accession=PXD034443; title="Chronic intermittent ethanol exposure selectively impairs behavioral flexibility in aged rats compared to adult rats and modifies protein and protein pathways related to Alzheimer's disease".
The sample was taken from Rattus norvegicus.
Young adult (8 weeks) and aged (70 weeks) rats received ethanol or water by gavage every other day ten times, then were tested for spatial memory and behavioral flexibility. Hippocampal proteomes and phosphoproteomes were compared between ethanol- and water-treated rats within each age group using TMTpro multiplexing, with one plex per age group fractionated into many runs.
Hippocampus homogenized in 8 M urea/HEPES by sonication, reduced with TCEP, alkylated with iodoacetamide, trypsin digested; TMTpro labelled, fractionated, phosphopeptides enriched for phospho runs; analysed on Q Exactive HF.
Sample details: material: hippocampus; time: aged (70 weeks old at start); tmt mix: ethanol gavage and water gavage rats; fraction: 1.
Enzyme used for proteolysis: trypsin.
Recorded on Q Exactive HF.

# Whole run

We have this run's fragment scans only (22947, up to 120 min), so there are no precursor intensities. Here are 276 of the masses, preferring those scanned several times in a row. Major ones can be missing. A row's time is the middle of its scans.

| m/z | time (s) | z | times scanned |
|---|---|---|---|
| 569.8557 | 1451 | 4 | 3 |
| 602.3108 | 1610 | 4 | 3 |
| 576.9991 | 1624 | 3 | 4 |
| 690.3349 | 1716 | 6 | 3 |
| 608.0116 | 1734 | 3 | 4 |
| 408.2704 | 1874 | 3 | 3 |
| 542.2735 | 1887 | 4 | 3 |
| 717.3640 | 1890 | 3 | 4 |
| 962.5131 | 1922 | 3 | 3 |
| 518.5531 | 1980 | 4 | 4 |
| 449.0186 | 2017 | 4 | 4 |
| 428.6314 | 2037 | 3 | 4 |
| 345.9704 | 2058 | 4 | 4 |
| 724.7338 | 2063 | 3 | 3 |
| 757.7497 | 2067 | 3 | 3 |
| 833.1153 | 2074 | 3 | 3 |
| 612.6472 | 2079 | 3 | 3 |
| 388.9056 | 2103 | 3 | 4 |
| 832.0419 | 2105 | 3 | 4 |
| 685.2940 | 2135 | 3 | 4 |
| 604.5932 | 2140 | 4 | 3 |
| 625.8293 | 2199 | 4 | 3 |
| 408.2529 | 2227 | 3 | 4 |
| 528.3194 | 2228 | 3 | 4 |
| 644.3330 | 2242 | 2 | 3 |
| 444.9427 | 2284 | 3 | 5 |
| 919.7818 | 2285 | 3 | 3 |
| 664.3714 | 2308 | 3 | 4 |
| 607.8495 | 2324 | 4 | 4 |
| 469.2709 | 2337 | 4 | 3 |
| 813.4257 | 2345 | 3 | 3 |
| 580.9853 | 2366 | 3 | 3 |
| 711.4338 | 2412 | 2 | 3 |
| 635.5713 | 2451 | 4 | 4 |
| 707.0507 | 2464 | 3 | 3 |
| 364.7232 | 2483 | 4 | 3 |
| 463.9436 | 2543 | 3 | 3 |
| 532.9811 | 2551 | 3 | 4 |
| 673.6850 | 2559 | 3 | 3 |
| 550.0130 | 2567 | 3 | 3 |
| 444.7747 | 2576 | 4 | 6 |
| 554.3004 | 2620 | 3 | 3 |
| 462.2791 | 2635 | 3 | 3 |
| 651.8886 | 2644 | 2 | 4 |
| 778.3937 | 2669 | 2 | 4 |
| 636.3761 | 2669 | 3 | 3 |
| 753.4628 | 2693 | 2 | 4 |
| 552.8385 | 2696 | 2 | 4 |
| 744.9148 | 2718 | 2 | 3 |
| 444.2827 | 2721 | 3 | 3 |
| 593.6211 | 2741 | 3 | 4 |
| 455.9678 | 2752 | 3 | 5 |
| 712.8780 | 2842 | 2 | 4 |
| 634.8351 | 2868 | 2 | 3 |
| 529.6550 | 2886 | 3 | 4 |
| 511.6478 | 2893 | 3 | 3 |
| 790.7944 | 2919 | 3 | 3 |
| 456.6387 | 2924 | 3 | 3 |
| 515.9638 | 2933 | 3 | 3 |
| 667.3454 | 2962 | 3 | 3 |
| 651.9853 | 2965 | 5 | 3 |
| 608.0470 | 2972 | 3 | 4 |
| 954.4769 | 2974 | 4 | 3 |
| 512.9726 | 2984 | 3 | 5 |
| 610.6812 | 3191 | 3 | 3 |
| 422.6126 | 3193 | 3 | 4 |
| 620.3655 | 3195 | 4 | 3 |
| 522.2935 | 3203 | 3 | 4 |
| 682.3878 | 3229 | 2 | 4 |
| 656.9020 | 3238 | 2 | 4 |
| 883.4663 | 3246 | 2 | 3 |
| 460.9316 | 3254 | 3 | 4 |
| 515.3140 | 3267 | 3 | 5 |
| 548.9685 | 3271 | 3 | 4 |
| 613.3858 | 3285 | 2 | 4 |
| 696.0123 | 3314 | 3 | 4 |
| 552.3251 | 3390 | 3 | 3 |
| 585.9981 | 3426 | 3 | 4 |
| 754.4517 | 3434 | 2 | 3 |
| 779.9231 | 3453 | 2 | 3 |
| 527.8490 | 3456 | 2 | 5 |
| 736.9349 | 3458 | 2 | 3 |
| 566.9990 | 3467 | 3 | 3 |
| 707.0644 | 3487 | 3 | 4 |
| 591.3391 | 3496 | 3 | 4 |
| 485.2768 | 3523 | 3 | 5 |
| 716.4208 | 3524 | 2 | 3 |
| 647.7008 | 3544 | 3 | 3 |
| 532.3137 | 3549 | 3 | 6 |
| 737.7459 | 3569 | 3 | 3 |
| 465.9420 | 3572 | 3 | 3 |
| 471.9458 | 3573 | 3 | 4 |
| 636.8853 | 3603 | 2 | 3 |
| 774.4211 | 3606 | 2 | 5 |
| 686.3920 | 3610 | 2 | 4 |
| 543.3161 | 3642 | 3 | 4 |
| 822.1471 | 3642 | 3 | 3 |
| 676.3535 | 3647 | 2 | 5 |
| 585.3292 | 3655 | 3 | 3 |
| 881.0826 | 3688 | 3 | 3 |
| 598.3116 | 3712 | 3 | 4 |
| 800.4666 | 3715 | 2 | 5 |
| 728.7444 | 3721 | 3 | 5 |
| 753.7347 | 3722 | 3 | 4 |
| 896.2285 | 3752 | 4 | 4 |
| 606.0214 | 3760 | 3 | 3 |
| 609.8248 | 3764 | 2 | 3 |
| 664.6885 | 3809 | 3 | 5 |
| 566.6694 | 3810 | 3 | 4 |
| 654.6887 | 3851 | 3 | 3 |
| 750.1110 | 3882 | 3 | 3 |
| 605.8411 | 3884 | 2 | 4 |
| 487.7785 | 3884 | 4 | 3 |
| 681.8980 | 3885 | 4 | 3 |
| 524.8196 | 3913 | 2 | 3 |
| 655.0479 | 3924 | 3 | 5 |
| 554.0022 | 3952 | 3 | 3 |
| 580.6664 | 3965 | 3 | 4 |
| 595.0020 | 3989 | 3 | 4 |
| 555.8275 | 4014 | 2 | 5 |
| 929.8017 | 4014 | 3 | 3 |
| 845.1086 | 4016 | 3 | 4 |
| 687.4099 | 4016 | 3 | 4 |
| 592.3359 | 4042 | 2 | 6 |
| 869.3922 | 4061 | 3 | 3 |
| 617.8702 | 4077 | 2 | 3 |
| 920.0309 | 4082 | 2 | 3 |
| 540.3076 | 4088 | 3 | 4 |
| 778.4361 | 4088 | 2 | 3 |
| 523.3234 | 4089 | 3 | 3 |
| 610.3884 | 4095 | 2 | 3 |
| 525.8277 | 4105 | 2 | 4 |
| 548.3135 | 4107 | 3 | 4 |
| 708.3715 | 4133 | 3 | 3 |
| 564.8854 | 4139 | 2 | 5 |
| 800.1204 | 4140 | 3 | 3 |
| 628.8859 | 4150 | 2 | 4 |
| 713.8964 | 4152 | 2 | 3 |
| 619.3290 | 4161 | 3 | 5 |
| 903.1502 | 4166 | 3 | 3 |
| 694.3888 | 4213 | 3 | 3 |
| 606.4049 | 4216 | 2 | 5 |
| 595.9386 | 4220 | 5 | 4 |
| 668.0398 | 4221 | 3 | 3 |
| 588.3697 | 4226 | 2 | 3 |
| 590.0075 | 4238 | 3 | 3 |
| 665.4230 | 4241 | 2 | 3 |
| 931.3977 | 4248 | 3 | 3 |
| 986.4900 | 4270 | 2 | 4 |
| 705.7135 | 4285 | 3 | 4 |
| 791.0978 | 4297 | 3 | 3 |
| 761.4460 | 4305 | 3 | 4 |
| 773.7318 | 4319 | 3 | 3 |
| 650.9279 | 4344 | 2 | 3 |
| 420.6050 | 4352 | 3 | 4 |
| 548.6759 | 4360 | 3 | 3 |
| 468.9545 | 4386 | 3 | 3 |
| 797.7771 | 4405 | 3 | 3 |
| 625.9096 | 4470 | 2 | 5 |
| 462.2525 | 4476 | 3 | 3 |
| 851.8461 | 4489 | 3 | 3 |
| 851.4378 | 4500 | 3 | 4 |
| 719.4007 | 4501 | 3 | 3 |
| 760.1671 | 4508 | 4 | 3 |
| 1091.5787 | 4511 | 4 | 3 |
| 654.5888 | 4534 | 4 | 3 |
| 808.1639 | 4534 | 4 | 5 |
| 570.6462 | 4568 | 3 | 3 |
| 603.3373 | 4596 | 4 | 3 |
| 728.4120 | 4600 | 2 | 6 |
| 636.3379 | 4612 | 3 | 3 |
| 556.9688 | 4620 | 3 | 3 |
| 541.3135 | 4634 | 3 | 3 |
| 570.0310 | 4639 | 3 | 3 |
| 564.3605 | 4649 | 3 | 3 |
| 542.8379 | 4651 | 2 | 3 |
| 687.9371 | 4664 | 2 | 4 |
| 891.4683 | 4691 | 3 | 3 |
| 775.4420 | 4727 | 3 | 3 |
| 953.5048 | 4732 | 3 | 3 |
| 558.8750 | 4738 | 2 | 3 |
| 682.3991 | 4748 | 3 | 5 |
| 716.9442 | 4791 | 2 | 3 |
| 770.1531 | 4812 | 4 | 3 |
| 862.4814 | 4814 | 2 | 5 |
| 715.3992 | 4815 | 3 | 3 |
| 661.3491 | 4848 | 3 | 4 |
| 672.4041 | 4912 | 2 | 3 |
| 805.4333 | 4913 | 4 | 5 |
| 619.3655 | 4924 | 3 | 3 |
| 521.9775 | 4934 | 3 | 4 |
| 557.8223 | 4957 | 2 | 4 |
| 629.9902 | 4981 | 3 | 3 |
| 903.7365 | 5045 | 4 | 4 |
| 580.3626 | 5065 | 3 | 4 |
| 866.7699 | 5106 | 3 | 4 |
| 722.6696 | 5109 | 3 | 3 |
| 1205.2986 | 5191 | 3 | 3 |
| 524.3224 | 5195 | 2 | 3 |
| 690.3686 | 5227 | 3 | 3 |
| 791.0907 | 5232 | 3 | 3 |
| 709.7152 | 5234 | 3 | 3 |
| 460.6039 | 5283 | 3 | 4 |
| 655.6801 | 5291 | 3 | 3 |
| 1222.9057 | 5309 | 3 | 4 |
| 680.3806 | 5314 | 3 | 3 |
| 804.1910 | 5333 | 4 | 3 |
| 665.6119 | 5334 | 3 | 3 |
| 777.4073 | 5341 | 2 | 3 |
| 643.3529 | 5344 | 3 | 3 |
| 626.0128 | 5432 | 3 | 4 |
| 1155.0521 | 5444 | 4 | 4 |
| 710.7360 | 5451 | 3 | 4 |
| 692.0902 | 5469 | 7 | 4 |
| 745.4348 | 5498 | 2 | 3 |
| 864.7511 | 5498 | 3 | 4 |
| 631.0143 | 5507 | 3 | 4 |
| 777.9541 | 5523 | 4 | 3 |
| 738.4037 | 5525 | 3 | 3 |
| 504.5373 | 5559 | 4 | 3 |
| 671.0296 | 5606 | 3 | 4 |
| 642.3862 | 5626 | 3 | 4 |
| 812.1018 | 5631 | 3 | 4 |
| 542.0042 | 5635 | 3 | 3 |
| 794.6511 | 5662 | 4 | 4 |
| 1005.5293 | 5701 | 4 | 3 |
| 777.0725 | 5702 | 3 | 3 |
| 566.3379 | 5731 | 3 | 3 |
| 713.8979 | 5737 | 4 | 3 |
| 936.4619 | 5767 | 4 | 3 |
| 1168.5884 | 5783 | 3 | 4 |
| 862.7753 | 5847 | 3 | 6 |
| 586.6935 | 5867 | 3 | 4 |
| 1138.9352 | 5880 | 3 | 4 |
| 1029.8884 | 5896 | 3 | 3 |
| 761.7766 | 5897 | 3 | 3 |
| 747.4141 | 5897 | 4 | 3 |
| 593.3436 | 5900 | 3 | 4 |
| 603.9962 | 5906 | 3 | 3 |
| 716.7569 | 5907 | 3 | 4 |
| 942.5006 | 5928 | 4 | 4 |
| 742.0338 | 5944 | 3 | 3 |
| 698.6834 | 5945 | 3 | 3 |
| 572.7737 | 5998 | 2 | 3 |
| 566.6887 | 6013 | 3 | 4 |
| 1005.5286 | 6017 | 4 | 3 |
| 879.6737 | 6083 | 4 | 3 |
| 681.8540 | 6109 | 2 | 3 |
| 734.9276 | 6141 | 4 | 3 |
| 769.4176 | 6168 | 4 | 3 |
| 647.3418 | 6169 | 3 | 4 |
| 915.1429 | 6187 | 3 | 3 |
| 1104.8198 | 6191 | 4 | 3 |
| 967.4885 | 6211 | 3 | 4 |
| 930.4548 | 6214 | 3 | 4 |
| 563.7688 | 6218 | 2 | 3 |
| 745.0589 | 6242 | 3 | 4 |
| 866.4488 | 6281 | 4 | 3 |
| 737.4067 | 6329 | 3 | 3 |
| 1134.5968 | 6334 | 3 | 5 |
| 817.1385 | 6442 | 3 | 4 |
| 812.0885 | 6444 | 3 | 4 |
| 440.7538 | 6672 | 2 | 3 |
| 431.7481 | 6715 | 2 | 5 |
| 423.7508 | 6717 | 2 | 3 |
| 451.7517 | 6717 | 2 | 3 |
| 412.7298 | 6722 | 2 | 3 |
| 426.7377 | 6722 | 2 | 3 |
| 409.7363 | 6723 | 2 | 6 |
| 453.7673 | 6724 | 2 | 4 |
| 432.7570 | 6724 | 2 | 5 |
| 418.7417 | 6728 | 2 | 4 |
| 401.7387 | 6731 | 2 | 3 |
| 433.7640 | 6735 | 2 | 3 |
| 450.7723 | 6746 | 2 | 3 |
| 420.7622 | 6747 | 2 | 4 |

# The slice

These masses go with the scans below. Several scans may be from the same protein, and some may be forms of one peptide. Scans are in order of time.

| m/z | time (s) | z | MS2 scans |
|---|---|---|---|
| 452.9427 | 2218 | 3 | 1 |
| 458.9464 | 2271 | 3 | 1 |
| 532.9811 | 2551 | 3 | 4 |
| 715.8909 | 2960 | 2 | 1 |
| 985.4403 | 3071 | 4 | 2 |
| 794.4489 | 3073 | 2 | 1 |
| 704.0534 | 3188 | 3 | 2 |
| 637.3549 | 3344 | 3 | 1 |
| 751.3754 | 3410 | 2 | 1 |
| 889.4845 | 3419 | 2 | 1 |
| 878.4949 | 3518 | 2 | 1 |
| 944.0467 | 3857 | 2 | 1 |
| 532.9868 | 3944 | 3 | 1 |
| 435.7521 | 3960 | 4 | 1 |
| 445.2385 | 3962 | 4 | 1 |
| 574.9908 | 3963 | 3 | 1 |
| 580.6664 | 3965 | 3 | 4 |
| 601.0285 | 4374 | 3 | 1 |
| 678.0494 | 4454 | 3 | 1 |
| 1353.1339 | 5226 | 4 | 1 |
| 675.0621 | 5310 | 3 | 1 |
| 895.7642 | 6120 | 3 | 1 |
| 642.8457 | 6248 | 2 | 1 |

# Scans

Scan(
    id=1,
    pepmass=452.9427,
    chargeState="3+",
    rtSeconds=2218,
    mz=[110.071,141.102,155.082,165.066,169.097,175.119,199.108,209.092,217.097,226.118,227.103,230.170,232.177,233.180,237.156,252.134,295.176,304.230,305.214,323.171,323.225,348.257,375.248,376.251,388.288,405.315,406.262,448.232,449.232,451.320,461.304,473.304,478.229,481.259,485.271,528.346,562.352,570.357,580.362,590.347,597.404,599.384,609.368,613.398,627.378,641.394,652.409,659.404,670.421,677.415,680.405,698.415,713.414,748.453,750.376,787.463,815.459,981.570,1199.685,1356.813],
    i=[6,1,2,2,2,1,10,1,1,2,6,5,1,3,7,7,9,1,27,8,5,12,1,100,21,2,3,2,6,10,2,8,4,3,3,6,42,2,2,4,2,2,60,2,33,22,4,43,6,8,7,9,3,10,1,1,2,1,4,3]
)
Proposed peptide: (+304.21)-APPGAPE(-18.01)K(+304.21) (0.85)
Matched peaks: b1 at 376.251 | b4-H2O at 609.368 | y3 at 659.404 | y2 at 562.352 | b4 at 627.378 | intact tag at 305.214 | y3-H2O at 641.394 | a1 at 348.257 | y1 at 451.320 | b5 at 698.415 | int(PPGA) at 323.171 | b2 at 473.304 | b5-H2O at 680.405 | int(PPG) at 252.134 | a5 at 670.421 | prec at 1356.813 | y4-NH3 at 713.414 | int(AP) at 169.097 | int(PGA) at 226.118 | int(PG) at 155.082 | a4 at 599.384 | b3 at 570.357 | int(AP-CO) at 141.102 | y5 at 787.463 | int(PE(-18.01)) at 209.092 | y7 at 981.570

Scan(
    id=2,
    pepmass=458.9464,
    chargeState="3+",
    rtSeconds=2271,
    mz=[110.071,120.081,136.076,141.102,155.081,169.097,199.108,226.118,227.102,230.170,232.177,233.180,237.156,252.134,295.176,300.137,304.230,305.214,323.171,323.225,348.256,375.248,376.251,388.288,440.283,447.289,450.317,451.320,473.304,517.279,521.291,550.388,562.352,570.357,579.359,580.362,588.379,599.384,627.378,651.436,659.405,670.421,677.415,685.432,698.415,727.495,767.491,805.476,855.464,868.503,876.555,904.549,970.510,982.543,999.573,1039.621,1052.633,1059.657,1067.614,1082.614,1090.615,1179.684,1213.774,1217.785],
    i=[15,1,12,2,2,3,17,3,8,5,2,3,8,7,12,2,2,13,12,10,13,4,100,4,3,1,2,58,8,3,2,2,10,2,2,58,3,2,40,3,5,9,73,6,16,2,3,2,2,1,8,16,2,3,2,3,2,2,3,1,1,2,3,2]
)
Compared with scan 1, the neutral mass is about 18.01 Da heavier. The peaks in common include scan 1's b1, b2, b3, b4, b5 and y1. Shifted by that mass: that scan's y2 to 580.362, y3 to 677.415, y5 to 805.476, y7 to 999.573.
Proposed peptide: (+304.21)-APPGAPEK(+304.21) (0.98)
Matched peaks: b1 at 376.251 | y3 at 677.415 | y1 at 451.320 | y2 at 580.362 | b4 at 627.378 | int(PE-CO) at 199.108 | b5 at 698.415 | a1 at 348.256 | intact tag at 305.214 | int(PPGA) at 323.171 | y2-H2O at 562.352 | a5 at 670.421 | b2 at 473.304 | int(PE) at 227.102 | int(PPG) at 252.134 | y3-H2O at 659.405 | int(AP) at 169.097 | int(PGA) at 226.118 | b3 at 570.357 | a4 at 599.384 | y7 at 999.573 | y5 at 805.476 | int(AP-CO) at 141.102 | int(PG) at 155.081

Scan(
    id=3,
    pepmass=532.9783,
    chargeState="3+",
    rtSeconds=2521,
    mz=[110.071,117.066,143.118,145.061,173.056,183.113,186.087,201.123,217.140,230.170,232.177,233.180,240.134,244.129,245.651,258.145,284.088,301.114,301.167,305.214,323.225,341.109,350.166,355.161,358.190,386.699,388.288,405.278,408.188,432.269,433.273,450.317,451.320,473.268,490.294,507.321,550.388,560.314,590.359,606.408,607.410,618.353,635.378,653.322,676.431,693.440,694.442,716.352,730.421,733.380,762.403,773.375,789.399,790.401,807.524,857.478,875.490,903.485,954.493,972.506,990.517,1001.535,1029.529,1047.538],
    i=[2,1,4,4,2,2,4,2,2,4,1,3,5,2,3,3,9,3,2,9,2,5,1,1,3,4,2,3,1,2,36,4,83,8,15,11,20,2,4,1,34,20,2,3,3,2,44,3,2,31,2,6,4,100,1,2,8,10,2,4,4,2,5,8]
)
Proposed peptide: (+304.21)-QGQDGLSGVK(+304.21) (0.99)
Matched peaks: b5 at 790.401 | y1 at 451.320 | y4 at 694.442 | b1 at 433.273 | y3 at 607.410 | b4 at 733.380 | y2 at 550.388 | b3 at 618.353 | b2 at 490.294 | b6 at 903.485 | intact tag at 305.214 | b2-NH3 at 473.268 | a6 at 875.490 | b8 at 1047.538 | b5-NH3 at 773.375 | b8-H2O at 1029.529 | int(GLS-H2O) at 240.134 | b7-H2O at 972.506 | int(GQ) at 186.087 | a3 at 590.359 | int(SG) at 145.061 | b7 at 990.517 | b4-NH3 at 716.352 | a1 at 405.278 | int(GQD) at 301.114 | y4-H2O at 676.431 | int(GLS) at 258.145 | int(DG) at 173.056 | int(LS) at 201.123 | int(SGV) at 244.129 | a5 at 762.403 | int(LS-H2O) at 183.113 | y5 at 807.524 | int(SG-CO) at 117.066

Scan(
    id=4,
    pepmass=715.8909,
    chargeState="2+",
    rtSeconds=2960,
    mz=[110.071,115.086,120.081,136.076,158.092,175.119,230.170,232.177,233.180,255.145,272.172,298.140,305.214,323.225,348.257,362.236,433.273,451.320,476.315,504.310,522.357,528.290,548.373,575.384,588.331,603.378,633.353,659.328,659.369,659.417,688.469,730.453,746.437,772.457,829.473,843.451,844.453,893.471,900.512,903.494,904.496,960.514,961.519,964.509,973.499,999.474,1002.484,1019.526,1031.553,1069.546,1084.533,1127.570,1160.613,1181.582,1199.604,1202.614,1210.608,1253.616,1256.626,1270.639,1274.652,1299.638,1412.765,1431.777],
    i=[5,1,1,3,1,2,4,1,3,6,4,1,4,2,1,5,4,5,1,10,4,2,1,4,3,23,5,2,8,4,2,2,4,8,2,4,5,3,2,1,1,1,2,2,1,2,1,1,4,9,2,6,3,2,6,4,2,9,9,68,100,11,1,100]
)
Proposed peptide: (+304.21)-GPEALMGAQPR (0.90)
Matched peaks: y10 at 1069.546 | b5 at 772.457 | b4 at 659.369 | y2-NH3 at 255.145 | b1 at 362.236 | intact tag at 305.214 | y8 at 843.451 | b8 at 1031.553 | y2 at 272.172 | b3 at 588.331 | y6 at 659.328 | y5 at 528.290 | y1 at 175.119 | b6 M+1 at 904.496 | b6 at 903.494 | b7 at 960.514 | y1-NH3 at 158.092

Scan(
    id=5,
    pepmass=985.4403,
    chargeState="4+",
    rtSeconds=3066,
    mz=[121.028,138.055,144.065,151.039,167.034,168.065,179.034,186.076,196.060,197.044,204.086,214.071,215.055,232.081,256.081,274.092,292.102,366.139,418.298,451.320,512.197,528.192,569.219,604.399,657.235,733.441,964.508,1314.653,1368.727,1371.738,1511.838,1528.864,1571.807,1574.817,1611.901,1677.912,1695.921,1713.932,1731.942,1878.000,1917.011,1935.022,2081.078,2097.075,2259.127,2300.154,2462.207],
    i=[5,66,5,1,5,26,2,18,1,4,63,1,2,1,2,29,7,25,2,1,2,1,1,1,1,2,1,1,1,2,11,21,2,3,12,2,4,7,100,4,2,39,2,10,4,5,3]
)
Proposed peptide: (+304.21)-LSVEC(+57.02)ANK(+304.21) plus an N-glycan near 2409 Da; its composition is open, taking the precursor as the M+1 isotope peak (0.90)
Matched peaks: Y1 at 1731.942 | HexNAc fragment oxonium at 138.055 | HexNAc oxonium at 204.086 | Y2 at 1935.022 | NeuAc-H2O oxonium at 274.092 | HexNAc-2H2O oxonium at 168.065 | HexHexNAc oxonium at 366.139 | Y0 at 1528.864 | HexNAc-H2O oxonium at 186.076 | Y3 at 2097.075 | NeuAc oxonium at 292.102 | HexNAc fragment oxonium at 144.065 | Y1+Fuc at 1878.000 | Y4 at 2259.127 | Y2+Fuc at 2081.078 | b1 at 418.298 | HexHexNAcFuc oxonium at 512.197 | b4 at 733.441 | y1 at 451.320 | b3 at 604.399 | b6 at 964.508 | Hex2HexNAc oxonium at 528.192 | HexHexNAcNeuAc oxonium at 657.235

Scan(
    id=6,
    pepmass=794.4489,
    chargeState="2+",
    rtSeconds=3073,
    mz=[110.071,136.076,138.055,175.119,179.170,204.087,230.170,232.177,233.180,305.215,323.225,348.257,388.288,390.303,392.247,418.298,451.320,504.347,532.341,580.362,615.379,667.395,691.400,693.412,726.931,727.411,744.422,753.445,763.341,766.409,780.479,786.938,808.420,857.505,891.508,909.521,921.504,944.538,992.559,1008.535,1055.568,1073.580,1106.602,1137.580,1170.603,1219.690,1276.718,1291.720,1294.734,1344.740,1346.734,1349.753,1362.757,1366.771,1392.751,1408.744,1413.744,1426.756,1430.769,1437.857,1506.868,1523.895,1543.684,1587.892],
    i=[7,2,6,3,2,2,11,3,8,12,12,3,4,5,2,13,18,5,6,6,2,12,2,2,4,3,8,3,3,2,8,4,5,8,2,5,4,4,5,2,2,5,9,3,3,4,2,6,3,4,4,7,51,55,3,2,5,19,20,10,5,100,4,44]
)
Proposed peptide: (+304.21)-LNM(+15.99)ELSEK(+304.21) (0.99)
Matched peaks: prec at 1587.892 | y1 at 451.320 | b1 at 418.298 | y3 at 667.395 | intact tag at 305.215 | y7-CH4SO at 1106.602 | y4 at 780.479 | b4-CH4SO at 744.422 | b5-CH4SO at 857.505 | b2 at 532.341 | y2 at 580.362 | a1 at 390.303 | y5 at 909.521 | b4 at 808.420 | b7-CH4SO at 1073.580 | a2 at 504.347 | y6-CH4SO at 992.559 | b6-CH4SO at 944.538 | b5 at 921.504 | b7 at 1137.580 | y7 at 1170.603 | b3-CH4SO at 615.379 | y5-H2O at 891.508 | b6 at 1008.535

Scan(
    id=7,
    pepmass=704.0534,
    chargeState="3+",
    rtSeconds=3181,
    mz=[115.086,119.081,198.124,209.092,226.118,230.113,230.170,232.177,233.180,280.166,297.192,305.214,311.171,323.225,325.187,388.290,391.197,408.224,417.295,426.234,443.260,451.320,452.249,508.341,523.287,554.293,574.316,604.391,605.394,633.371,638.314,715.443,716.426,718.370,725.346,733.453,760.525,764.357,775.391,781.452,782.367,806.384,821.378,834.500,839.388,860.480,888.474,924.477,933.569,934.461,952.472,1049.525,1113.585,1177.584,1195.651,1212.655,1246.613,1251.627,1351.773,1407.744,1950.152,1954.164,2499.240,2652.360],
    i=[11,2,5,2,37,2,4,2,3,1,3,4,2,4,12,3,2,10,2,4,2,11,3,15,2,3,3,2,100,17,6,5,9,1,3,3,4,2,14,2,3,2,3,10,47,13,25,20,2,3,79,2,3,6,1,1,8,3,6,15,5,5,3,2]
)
Proposed peptide: (+304.21)-M(+15.99)ADSGGLPQVTQPGK(+304.21) (0.99)
Matched peaks: y3 at 605.394 | b7 at 952.472 | b6 at 839.388 | int(PQ) at 226.118 | b7-CH4SO at 888.474 | a7 at 924.477 | y2 at 508.341 | b6-CH4SO at 775.391 | int(PQV) at 325.187 | y1 at 451.320 | y5 at 834.500 | y4-NH3 at 716.426 | b3 at 638.314 | b9 at 1177.584 | y4-H2O at 715.443 | int(PQ-CO) at 198.124 | intact tag at 305.214 | int(PQVT) at 426.234 | y4 at 733.453 | b3-CH4SO at 574.316 | b9-CH4SO at 1113.585 | b4 at 725.346 | int(PQVTQ) at 554.293 | b5 at 782.367 | b6-H2O at 821.378 | b1 at 452.249 | b7-H2O at 934.461 | y6 at 933.569 | b5-H2O at 764.357 | int(TQ) at 230.113 | b8 at 1049.525 | b2 at 523.287 | b5-CH4SO at 718.370 | b10-CH4SO at 1212.655

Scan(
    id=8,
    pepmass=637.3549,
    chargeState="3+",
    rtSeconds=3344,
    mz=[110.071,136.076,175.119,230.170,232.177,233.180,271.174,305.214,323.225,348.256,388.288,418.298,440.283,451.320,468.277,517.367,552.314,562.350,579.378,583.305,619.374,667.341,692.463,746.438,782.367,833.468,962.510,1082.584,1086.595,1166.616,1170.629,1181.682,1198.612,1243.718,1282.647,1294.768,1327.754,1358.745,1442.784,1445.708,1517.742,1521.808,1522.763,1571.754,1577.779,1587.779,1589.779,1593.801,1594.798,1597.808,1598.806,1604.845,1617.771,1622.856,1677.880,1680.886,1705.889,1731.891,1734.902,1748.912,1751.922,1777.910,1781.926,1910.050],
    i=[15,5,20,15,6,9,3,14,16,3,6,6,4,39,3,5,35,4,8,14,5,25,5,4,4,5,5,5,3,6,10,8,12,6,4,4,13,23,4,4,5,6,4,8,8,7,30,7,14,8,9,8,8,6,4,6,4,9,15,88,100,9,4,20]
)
Proposed peptide: (+304.21)-YDIK(+304.21)DDYTLR (0.99)
Matched peaks: y4 at 552.314 | y5 at 667.341 | b6 at 1358.745 | prec at 1910.050 | y1 at 175.119 | intact tag at 305.214 | b2 at 583.305 | y8 at 1327.754 | b8-H2O at 1604.845 | b7 at 1521.808 | b5 at 1243.718 | b8 at 1622.856 | Imm-Y at 136.076 | a1 at 440.283 | y6 at 782.367 | y9 at 1442.784 | y2-NH3 at 271.174 | b1 at 468.277

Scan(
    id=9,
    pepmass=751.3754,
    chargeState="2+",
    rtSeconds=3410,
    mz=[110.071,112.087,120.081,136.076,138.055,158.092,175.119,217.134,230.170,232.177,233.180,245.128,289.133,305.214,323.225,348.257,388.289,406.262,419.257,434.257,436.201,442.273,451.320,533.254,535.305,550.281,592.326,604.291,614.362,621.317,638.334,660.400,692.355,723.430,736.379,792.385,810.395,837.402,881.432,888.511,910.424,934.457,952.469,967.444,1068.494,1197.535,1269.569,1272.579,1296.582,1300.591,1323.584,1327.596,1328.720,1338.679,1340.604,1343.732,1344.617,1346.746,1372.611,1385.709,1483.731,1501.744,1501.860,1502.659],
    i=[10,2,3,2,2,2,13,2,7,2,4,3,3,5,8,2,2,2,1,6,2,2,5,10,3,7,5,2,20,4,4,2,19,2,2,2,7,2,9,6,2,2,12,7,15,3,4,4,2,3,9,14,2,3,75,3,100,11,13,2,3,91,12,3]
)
Proposed peptide: (+304.21)-ETGW(+31.99)AAPFMR (0.90)
Matched peaks: prec at 1501.744 | y6 at 692.355 | y9 at 1068.494 | y1 at 175.119 | b6 at 952.469 | y4-NH3 at 533.254 | b5 at 881.432 | y4 at 550.281 | b4 at 810.395 | y8 at 967.444 | b1 at 434.257 | b3 at 592.326 | intact tag at 305.214 | y5 at 621.317 | y2-NH3 at 289.133 | Imm-F at 120.081 | b2 at 535.305 | a1 at 406.262 | y7 at 910.424 | y5-NH3 at 604.291 | b4-H2O at 792.385 | y1-NH3 at 158.092 | b6-H2O at 934.457 | y3-NH3 at 436.201 | Imm-R-NH3 at 112.087

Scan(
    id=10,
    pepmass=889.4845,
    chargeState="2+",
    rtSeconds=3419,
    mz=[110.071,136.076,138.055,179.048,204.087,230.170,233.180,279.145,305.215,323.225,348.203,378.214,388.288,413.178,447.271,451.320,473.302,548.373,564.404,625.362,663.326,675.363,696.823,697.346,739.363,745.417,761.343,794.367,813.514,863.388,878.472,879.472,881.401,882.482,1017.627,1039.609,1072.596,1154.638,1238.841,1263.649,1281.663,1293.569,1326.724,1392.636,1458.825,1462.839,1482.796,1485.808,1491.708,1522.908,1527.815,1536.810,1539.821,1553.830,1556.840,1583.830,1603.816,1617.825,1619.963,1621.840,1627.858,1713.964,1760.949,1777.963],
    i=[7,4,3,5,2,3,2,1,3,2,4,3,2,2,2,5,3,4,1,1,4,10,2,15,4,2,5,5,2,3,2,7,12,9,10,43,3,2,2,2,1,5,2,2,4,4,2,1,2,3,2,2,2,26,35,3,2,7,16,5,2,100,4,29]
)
Proposed peptide: (+304.21)-M(+15.99)ATDPENIIK(+304.21) with a sodium ion in place of a proton (+21.982 Da) (unlocalised) (0.40)
Matched peaks: y6 at 1039.609 | prec at 1777.963 | b4-CH4SO at 675.363 | y1 at 451.320 | b4 at 739.363 | intact tag at 305.215 | y9 at 1326.724 | y7 at 1154.638 | b9-CH4SO at 1263.649 | y2 at 564.404

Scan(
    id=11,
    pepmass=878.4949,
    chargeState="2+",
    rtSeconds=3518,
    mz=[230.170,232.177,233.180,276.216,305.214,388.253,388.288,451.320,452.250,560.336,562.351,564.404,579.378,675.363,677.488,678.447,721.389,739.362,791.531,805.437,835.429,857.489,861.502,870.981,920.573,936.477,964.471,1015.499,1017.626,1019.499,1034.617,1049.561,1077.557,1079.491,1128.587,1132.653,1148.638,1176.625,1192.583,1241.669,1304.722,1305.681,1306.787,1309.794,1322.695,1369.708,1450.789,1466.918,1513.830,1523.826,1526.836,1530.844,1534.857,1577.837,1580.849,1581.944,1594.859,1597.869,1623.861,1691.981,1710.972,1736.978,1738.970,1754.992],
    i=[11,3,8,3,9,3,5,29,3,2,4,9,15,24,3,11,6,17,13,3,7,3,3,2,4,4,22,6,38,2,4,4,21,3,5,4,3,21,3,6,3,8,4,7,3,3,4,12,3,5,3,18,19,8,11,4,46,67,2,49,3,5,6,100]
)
Proposed peptide: (+304.21)-M(+15.99)ATDPENIIK(+304.21) (0.99)
Matched peaks: y6 at 1017.626 | y1 at 451.320 | b4-CH4SO at 675.363 | b4 at 739.362 | y4 at 791.531 | intact tag at 305.214 | y2 at 564.404 | b7-CH4SO at 1015.499 | b9-CH4SO at 1241.669 | b8-CH4SO at 1128.587 | y7 at 1132.653 | y5 at 920.573 | b1 at 452.250 | b8 at 1192.583 | y3 at 677.488 | b7 at 1079.491 | b3-CH4SO at 560.336

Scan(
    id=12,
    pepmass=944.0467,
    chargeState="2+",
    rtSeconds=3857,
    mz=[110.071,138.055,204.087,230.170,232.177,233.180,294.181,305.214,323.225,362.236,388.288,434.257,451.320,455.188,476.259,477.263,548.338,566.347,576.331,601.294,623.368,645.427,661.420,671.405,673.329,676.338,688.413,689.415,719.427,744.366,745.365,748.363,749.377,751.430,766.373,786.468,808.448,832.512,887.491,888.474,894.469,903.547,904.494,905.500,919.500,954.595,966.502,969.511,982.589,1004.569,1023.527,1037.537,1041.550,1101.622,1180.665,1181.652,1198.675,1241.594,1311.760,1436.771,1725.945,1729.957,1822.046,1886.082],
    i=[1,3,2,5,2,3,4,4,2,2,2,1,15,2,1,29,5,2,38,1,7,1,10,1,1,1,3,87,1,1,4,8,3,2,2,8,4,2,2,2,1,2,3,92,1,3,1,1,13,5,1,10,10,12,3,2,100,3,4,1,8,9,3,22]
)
Proposed peptide: (+304.21)-GDVLPPVPGQGDK(+304.21) (0.99)
Matched peaks: y9 at 1198.675 | y6 at 905.500 | b4 at 689.415 | b3 at 576.331 | b2 at 477.263 | y1 at 451.320 | b7 at 982.589 | y8 at 1101.622 | a4 at 661.420 | b5 at 786.468 | y3 at 623.368 | a3 at 548.338 | y7 at 1004.569 | intact tag at 305.214 | int(PPV) at 294.181 | y5 at 808.448 | y10 at 1311.760 | a7 at 954.595 | y9-H2O at 1180.665 | b1 at 362.236 | y4 at 751.430 | y6-H2O at 887.491 | y6-NH3 at 888.474 | y9-NH3 at 1181.652 | int(PGQGD) at 455.188 | y2 at 566.347 | b4-H2O at 671.405 | b12 at 1436.771

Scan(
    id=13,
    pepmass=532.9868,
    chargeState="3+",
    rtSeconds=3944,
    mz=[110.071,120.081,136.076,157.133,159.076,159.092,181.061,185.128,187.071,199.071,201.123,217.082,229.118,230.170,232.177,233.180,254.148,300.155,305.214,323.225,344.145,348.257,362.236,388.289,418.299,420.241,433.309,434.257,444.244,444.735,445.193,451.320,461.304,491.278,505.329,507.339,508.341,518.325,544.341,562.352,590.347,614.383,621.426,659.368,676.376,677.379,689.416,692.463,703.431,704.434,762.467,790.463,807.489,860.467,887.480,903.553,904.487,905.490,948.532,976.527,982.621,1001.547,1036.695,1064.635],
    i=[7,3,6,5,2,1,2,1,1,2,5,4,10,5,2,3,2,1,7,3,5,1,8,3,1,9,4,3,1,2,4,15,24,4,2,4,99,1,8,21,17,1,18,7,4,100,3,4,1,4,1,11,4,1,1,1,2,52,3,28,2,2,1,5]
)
Proposed peptide: (+304.21)-GVTDLDAIGK(+304.21) (0.99)
Matched peaks: b4 at 677.379 | y2 at 508.341 | b6 at 905.490 | b7 at 976.527 | b2 at 461.304 | b3 at 562.352 | y3 at 621.426 | y1 at 451.320 | b5 at 790.463 | int(DL) at 229.118 | b3-H2O at 544.341 | b1 at 362.236 | b4-H2O at 659.368 | intact tag at 305.214 | int(AI-CO) at 157.133 | int(DLD) at 344.145 | int(VT) at 201.123 | int(TD) at 217.082 | y4 at 692.463 | int(TDLD) at 445.193 | a2 at 433.309 | y5 at 807.489 | a7 at 948.532 | int(TD-H2O) at 199.071 | int(DA-CO) at 159.076 | y6-NH3 at 903.553 | a5 at 762.467 | int(LDA) at 300.155 | b6-H2O at 887.480 | int(AI) at 185.128 | int(DA) at 187.071

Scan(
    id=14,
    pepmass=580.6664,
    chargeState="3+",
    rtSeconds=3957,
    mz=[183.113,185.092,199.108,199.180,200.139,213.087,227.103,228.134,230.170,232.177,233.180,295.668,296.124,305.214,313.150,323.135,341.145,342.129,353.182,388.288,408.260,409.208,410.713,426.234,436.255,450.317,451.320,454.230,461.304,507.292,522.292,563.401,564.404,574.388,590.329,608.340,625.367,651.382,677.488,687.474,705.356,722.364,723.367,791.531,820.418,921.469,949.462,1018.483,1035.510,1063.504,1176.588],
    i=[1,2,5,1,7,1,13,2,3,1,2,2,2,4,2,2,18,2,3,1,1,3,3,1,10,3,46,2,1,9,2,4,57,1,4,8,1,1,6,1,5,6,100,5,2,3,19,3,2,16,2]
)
Against scan 11, the neutral mass is about 16.00 Da lighter. Recurring here: scan 11's y1, y2, y3 and y4. Moved by the same mass: scan 11's b1 to 436.255, b4 to 723.367, b7 to 1063.504, b8 to 1176.588.
Proposed peptide: (+304.21)-MATDPENIIK(+304.21) (0.99)
Matched peaks: b4 at 723.367 | y2 at 564.404 | y1 at 451.320 | b6 at 949.462 | int(PEN) at 341.145 | b7 at 1063.504 | int(PE) at 227.103 | b1 at 436.255 | b2 at 507.292 | b3 at 608.340 | int(NI-CO) at 200.139 | y3 at 677.488 | int(PE-CO) at 199.108 | y4 at 791.531 | b4-H2O at 705.356 | intact tag at 305.214 | b3-H2O at 590.329 | a6 at 921.469 | b8 at 1176.588 | a7 at 1035.510 | int(PENI) at 454.230 | int(NI) at 228.134 | int(PEN-H2O) at 323.135 | b5 at 820.418 | int(DPE) at 342.129 | int(DP-CO) at 185.092 | a1 at 408.260 | int(DP) at 213.087

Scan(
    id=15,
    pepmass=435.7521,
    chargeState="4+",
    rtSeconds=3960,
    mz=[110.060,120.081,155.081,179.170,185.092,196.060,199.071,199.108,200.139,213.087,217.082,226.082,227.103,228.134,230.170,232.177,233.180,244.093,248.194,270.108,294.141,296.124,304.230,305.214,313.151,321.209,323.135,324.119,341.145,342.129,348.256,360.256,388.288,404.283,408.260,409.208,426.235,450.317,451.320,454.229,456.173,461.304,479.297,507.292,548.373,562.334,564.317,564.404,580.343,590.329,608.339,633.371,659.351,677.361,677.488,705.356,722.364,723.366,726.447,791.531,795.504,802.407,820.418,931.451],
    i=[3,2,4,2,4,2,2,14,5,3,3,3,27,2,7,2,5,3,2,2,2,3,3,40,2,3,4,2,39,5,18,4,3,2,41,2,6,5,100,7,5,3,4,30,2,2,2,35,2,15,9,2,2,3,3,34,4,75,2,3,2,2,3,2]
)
Same neutral mass as scan 14, at another charge and at about the same time. The peaks in common include that scan's b2, b3, b4, b5, y1, y2, y3 and y4.
Proposed peptide: (+304.21)-MATDPENIIK(+304.21) (0.99)
Matched peaks: y1 at 451.320 | b4 at 723.366 | a1 at 408.260 | intact tag at 305.214 | int(PEN) at 341.145 | y2 at 564.404 | b4-H2O at 705.356 | b2 at 507.292 | int(PE) at 227.103 | b3-H2O at 590.329 | int(PE-CO) at 199.108 | b3 at 608.339 | int(PENI) at 454.229 | int(DPE) at 342.129 | int(NI-CO) at 200.139 | int(DPEN) at 456.173 | a2 at 479.297 | int(DP-CO) at 185.092 | int(PEN-H2O) at 323.135 | int(EN) at 244.093 | int(DP) at 213.087 | y4 at 791.531 | y3 at 677.488 | b5 at 820.418 | int(TD) at 217.082 | int(EN-H2O) at 226.082 | int(DPE-H2O) at 324.119 | b5-H2O at 802.407 | int(TD-H2O) at 199.071 | a3 at 580.343 | int(NI) at 228.134 | b6-H2O at 931.451

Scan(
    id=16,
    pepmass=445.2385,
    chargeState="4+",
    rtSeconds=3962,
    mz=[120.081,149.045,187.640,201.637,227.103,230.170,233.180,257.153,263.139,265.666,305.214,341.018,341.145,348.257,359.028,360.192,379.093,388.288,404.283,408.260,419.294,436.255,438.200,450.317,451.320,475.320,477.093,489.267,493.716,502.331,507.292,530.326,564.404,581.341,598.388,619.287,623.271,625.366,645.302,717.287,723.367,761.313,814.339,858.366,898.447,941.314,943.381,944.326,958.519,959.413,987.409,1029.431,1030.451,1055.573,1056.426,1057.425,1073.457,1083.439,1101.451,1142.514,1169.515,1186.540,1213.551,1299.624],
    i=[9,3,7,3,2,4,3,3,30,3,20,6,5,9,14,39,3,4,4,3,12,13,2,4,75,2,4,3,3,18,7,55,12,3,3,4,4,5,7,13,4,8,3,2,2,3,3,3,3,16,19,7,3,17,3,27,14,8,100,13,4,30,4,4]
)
Relative to scan 15, the neutral mass is about 37.95 Da heavier. Shared peaks include that scan's b2, b4, y1 and y2.
Proposed peptide: (+304.21)-MATDPENIIK(+304.21) plus a calcium ion in place of two protons (+37.947 Da), site not determined (0.90)
Matched peaks: b7 at 1101.451 | y1 at 451.320 | intact tag at 305.214 | b6 at 987.409 | y6 at 1055.573 | a6 at 959.413 | a7 at 1073.457 | b1 at 436.255 | y2 at 564.404 | b7-H2O at 1083.439 | b2 at 507.292 | b4 at 723.367 | a1 at 408.260 | y5 at 958.519 | int(PE(+37.95)N) at 379.093

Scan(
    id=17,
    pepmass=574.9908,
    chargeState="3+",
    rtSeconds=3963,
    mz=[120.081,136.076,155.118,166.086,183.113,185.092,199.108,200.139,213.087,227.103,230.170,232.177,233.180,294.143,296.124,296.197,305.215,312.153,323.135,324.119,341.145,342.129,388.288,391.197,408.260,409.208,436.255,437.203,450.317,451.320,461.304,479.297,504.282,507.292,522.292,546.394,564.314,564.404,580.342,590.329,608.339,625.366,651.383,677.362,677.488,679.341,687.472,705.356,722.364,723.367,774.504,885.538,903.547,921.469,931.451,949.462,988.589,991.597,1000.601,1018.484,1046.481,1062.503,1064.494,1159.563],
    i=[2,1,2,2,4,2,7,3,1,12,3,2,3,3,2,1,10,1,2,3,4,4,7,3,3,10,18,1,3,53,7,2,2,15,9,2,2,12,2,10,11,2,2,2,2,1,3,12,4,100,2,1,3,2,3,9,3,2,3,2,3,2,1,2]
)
Against scan 14, this peptide measures about 17.03 Da lighter. Recurring here: scan 14's b1, b2, b3, b4, b6, y1, y2 and y3. Moved by the same mass: scan 14's b7 to 1046.481, b8 to 1159.563, y4 to 774.504.
Proposed peptide: (+304.21)-MATDPEN(-17.03)IIK(+304.21) (0.90)
Matched peaks: b4 at 723.367 | y1 at 451.320 | b1 at 436.255 | b2 at 507.292 | b4-H2O at 705.356 | y2 at 564.404 | int(PE) at 227.103 | b3 at 608.339 | b3-H2O at 590.329 | intact tag at 305.215 | b6 at 949.462 | int(PE-CO) at 199.108 | int(DPE) at 342.129 | b6-H2O at 931.451 | int(PEN(-17.03)) at 324.119 | y6 at 1000.601 | y5 at 903.547 | a1 at 408.260 | b7 at 1046.481 | a6 at 921.469 | y4 at 774.504 | y2-H2O at 546.394 | a2 at 479.297 | a3 at 580.342 | int(DP-CO) at 185.092 | b8 at 1159.563 | y3 at 677.488 | a7 at 1018.484 | int(PEN(-17.03)I) at 437.203 | int(DP) at 213.087 | y5-H2O at 885.538

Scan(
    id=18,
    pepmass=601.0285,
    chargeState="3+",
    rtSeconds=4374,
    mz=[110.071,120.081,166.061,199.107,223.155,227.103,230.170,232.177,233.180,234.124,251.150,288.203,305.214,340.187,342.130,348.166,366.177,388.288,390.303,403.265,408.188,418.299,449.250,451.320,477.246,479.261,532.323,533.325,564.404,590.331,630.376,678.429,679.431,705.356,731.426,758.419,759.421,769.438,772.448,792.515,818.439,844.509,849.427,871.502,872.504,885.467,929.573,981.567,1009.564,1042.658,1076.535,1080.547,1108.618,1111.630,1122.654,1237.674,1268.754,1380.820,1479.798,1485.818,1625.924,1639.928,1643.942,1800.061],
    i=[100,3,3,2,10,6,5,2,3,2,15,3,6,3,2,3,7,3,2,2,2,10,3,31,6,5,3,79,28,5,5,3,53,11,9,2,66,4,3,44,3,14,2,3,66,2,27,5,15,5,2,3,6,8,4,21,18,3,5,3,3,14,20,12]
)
Proposed peptide: (+304.21)-LDPELHLDIK(+304.21) (0.99)
Matched peaks: Imm-H at 110.071 | b2 at 533.325 | b5 at 872.504 | b4 at 759.421 | y3 at 679.431 | y4 at 792.515 | y1 at 451.320 | y2 at 564.404 | y5 at 929.573 | b8 at 1237.674 | y8 at 1268.754 | b6 at 1009.564 | int(LH) at 251.150 | a5 at 844.509 | int(PELHLD) at 705.356 | int(LH-CO) at 223.155 | b1 at 418.299 | a4 at 731.426 | int(HLD) at 366.177 | intact tag at 305.214 | int(PELH) at 477.246 | int(PE) at 227.103 | b3 at 630.376 | a6 at 981.567 | int(LHLD) at 479.261 | y6 at 1042.658 | int(PELHL) at 590.331 | b7 at 1122.654 | int(PEL) at 340.187 | a1 at 390.303 | int(DPE) at 342.130 | int(PE-CO) at 199.107

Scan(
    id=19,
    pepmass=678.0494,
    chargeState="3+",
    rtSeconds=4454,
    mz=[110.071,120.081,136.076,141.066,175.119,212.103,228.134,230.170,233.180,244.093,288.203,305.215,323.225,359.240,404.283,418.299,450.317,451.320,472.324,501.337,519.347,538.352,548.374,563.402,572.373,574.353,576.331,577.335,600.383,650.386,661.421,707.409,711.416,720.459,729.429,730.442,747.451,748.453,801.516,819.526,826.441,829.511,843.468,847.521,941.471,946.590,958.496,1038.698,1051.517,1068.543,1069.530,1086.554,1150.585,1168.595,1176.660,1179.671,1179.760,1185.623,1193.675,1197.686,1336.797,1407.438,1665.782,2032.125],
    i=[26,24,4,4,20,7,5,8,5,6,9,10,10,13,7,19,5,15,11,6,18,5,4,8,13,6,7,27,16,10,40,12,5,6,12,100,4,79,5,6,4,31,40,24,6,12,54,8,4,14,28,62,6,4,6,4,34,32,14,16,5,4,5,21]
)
Proposed peptide: (+304.21)-LTAASVVQDNEQLALR (0.99)
Matched peaks: b5-H2O at 730.442 | b5 at 748.453 | y9 at 1086.554 | y8 at 958.496 | y7 at 843.468 | b4 at 661.421 | y10 at 1185.623 | b6-H2O at 829.511 | y9-NH3 at 1069.530 | b6 at 847.521 | prec at 2032.125 | y1 at 175.119 | b1 at 418.299 | b2 at 519.347 | y5 at 600.383 | y9-H2O at 1068.543 | y3 at 359.240 | b3-H2O at 572.373 | b7 at 946.590 | y6 at 729.429 | y4 at 472.324 | intact tag at 305.215 | y2 at 288.203 | y8-NH3 at 941.471 | b2-H2O at 501.337 | a6 at 819.526 | a5 at 720.459 | int(QD) at 244.093 | int(VQ) at 228.134 | y6-H2O at 711.416 | y7-NH3 at 826.441 | y10-NH3 at 1168.595

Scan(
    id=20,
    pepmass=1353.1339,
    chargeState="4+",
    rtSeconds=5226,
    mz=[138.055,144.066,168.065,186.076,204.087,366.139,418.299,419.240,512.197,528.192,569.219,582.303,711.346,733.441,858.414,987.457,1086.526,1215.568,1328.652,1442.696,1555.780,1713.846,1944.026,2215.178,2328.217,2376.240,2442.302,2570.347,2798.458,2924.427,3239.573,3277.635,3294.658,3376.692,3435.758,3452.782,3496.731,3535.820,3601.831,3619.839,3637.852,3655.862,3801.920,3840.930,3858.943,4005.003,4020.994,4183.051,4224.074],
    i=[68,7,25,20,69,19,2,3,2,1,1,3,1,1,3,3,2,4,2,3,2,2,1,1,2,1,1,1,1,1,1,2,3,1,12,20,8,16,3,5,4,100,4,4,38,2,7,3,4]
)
Proposed peptide: unassigned

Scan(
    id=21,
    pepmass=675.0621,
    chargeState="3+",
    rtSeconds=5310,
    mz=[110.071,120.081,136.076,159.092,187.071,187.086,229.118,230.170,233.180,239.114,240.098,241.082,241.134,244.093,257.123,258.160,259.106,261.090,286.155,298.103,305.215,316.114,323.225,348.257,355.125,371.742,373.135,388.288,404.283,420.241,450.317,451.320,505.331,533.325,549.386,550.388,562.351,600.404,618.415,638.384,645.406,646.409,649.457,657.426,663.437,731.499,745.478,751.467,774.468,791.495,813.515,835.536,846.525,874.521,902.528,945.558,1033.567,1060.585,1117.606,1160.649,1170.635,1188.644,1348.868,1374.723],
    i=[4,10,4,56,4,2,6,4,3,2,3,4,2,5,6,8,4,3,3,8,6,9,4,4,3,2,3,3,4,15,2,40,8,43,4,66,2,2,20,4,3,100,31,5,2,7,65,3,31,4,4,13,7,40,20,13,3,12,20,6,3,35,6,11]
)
Proposed peptide: (+304.21)-DILVEADGAWVVK(+304.21) (0.99)
Matched peaks: b3 at 646.409 | y2 at 550.388 | b4 at 745.478 | Imm-W at 159.092 | b2 at 533.325 | b5 at 874.521 | y1 at 451.320 | b9 at 1188.644 | y3 at 649.457 | b8 at 1117.606 | a3 at 618.415 | b1 at 420.241 | b6 at 945.558 | y4 at 835.536 | b7 at 1060.585 | b10 at 1374.723 | int(EAD) at 316.114 | a2 at 505.331 | int(WV-CO) at 258.160 | int(EAD-H2O) at 298.103 | a5 at 846.525 | intact tag at 305.215 | int(VE) at 229.118 | a9 at 1160.649 | int(ADG) at 244.093 | int(AD) at 187.071 | int(EADG) at 373.135 | int(WV) at 286.155 | b9-H2O at 1170.635

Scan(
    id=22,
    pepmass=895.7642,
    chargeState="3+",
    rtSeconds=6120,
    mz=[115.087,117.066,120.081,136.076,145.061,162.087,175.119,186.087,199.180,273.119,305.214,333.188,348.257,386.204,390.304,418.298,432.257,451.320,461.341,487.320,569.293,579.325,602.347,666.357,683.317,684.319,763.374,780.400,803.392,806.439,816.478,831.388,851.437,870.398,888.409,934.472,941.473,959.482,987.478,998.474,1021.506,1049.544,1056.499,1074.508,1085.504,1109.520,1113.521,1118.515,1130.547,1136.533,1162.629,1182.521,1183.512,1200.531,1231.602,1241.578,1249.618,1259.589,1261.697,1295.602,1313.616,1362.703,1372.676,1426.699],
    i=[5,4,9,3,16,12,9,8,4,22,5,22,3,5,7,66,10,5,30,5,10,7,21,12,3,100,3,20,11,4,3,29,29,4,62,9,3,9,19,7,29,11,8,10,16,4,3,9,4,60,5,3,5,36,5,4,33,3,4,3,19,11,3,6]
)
Proposed peptide: (+304.21)-LC(+47.98)DFGVSGQLIDSM(+15.99)ANSFVGTR (0.90)
Matched peaks: b3 at 684.319 | b1 at 418.298 | b5 at 888.409 | y11-CH4SO at 1136.533 | y11 at 1200.531 | y12-CH4SO at 1249.618 | y8 at 851.437 | y10-CH4SO at 1021.506 | b4 at 831.388 | y3 at 333.188 | int(SGQ) at 273.119 | y7 at 780.400 | y12 at 1313.616 | b6 at 987.478 | y10 at 1085.504 | int(SG) at 145.061 | y6 at 666.357 | a4 at 803.392 | y13-CH4SO at 1362.703 | b7 at 1074.508 | y4 at 432.257 | b2 at 569.293 | y1 at 175.119 | a6 at 959.482 | y9-CH4SO at 934.472 | Imm-F at 120.081 | int(GQ) at 186.087 | b7-H2O at 1056.499 | y5 at 579.325 | a1 at 390.304 | y9 at 998.474 | y13 at 1426.699 | a9 at 1231.602 | intact tag at 305.214 | int(SGQL) at 386.204 | y11-NH3 at 1183.512 | b5-H2O at 870.398 | int(SG-CO) at 117.066 | b9-H2O at 1241.578 | y11-H2O at 1182.521 | y12-H2O at 1295.602 | b10 at 1372.676 | y7-NH3 at 763.374 | b8-H2O at 1113.521 | b9 at 1259.589

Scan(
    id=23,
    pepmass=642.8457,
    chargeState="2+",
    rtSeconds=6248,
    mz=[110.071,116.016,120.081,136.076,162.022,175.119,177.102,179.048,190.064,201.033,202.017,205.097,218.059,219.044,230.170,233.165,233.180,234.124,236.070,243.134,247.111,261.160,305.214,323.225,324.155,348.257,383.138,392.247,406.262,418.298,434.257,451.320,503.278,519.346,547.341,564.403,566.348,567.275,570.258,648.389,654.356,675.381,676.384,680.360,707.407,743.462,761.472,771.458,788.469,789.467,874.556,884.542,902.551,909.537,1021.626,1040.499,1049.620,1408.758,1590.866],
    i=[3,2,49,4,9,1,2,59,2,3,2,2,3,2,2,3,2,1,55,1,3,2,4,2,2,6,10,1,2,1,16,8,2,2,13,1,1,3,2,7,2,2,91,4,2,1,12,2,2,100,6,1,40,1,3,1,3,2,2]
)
Proposed peptide: (+304.21)-ELELLFGC(+57.02) (0.99)
Matched peaks: b4 at 789.467 | b3 at 676.384 | y1 at 179.048 | y2 at 236.070 | Imm-F at 120.081 | b5 at 902.551 | b1 at 434.257 | b2 at 547.341 | a4 at 761.472 | y3 at 383.138 | a3 at 648.389 | a5 at 874.556 | intact tag at 305.214 | int(LF-CO) at 233.165 | y2-H2O at 218.059 | b6 at 1049.620 | a6 at 1021.626 | int(FG) at 205.097 | a2 at 519.346 | a1 at 406.262 | b4-H2O at 771.458 | int(LF) at 261.160 | int(FG-CO) at 177.102 | b5-H2O at 884.542 | int(LE) at 243.134

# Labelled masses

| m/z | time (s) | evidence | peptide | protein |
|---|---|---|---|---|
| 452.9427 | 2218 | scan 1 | (+304.21)-APPGAPE(-18.01)K(+304.21) | Syp |
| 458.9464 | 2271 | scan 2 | (+304.21)-APPGAPEK(+304.21) | Syp |
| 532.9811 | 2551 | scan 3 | (+304.21)-QGQDGLSGVK(+304.21) | Erp29 |
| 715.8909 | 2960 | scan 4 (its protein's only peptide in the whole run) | (+304.21)-GPEALMGAQPR | Palm3 (rests on one peptide) |
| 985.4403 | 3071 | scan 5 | (+304.21)-LSVEC(+57.02)ANK(+304.21), glycosylated (about 2409 Da of glycan, composition uncertain), taking the precursor as the M+1 isotope peak | Syp |
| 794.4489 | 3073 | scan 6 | (+304.21)-LNM(+15.99)ELSEK(+304.21) | Erp29 |
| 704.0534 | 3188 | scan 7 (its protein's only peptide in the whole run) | (+304.21)-M(+15.99)ADSGGLPQVTQPGK(+304.21) | Ndrg4 (rests on one peptide) |
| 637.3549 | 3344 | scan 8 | (+304.21)-YDIK(+304.21)DDYTLR | Robo2 |
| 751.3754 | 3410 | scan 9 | (+304.21)-ETGW(+31.99)AAPFMR | Syp |
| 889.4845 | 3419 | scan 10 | (+304.21)-M(+15.99)ATDPENIIK(+304.21) with a sodium ion in place of a proton (+21.982 Da) (unlocalised) (only a guess) | Syp, if the peptide is right |
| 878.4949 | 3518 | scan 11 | (+304.21)-M(+15.99)ATDPENIIK(+304.21) | Syp |
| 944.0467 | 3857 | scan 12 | (+304.21)-GDVLPPVPGQGDK(+304.21) | Robo2 |
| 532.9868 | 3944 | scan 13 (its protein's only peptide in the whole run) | (+304.21)-GVTDLDAIGK(+304.21) | Nos1ap (rests on one peptide) |
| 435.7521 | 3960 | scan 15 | (+304.21)-MATDPENIIK(+304.21) | Syp |
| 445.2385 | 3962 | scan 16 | (+304.21)-MATDPENIIK(+304.21) + a calcium ion in place of two protons (+37.947 Da) (site open) | Syp |
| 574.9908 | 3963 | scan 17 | (+304.21)-MATDPEN(-17.03)IIK(+304.21) | Syp |
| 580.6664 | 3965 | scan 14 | (+304.21)-MATDPENIIK(+304.21) | Syp |
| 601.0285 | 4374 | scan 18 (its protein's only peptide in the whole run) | (+304.21)-LDPELHLDIK(+304.21) | Ilf2 (rests on one peptide) |
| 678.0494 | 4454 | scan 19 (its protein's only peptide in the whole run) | (+304.21)-LTAASVVQDNEQLALR | Vwa5b2 (rests on one peptide) |
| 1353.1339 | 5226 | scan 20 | unlabelled | - |
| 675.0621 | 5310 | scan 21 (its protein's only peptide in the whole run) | (+304.21)-DILVEADGAWVVK(+304.21) | Stk38l (rests on one peptide) |
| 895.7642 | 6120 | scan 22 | (+304.21)-LC(+47.98)DFGVSGQLIDSM(+15.99)ANSFVGTR | Map2k1 (or a close relative) |
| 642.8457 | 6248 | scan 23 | (+304.21)-ELELLFGC(+57.02) | Map2k1 |

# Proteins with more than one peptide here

- Scans 1, 2, 5, 9, 11, 14, 15, 16 and 17: 4 peptides of Synaptophysin (Syp, P07825). These scans cover residues 47-54, 164-173 and 220-237 of its 307 residues. Scan 10 may belong here too.
- Scans 3 and 6: 2 peptides of Endoplasmic reticulum resident protein 29 (Erp29, P52555). These scans cover residues 100-107 and 183-192 of its 260 residues.
- Scans 8 and 12: 2 peptides of Roundabout guidance receptor 2 (Robo2, F1M950). These scans cover residues 270-279 and 955-967 of its 1533 residues.
- Scans 22 and 23: 2 peptides of Dual specificity mitogen-activated protein kinase kinase 1 (Map2k1, Q01986). These scans cover residues 206-227 and 270-277 of its 393 residues. 1 of the peptides could also come from a close relative.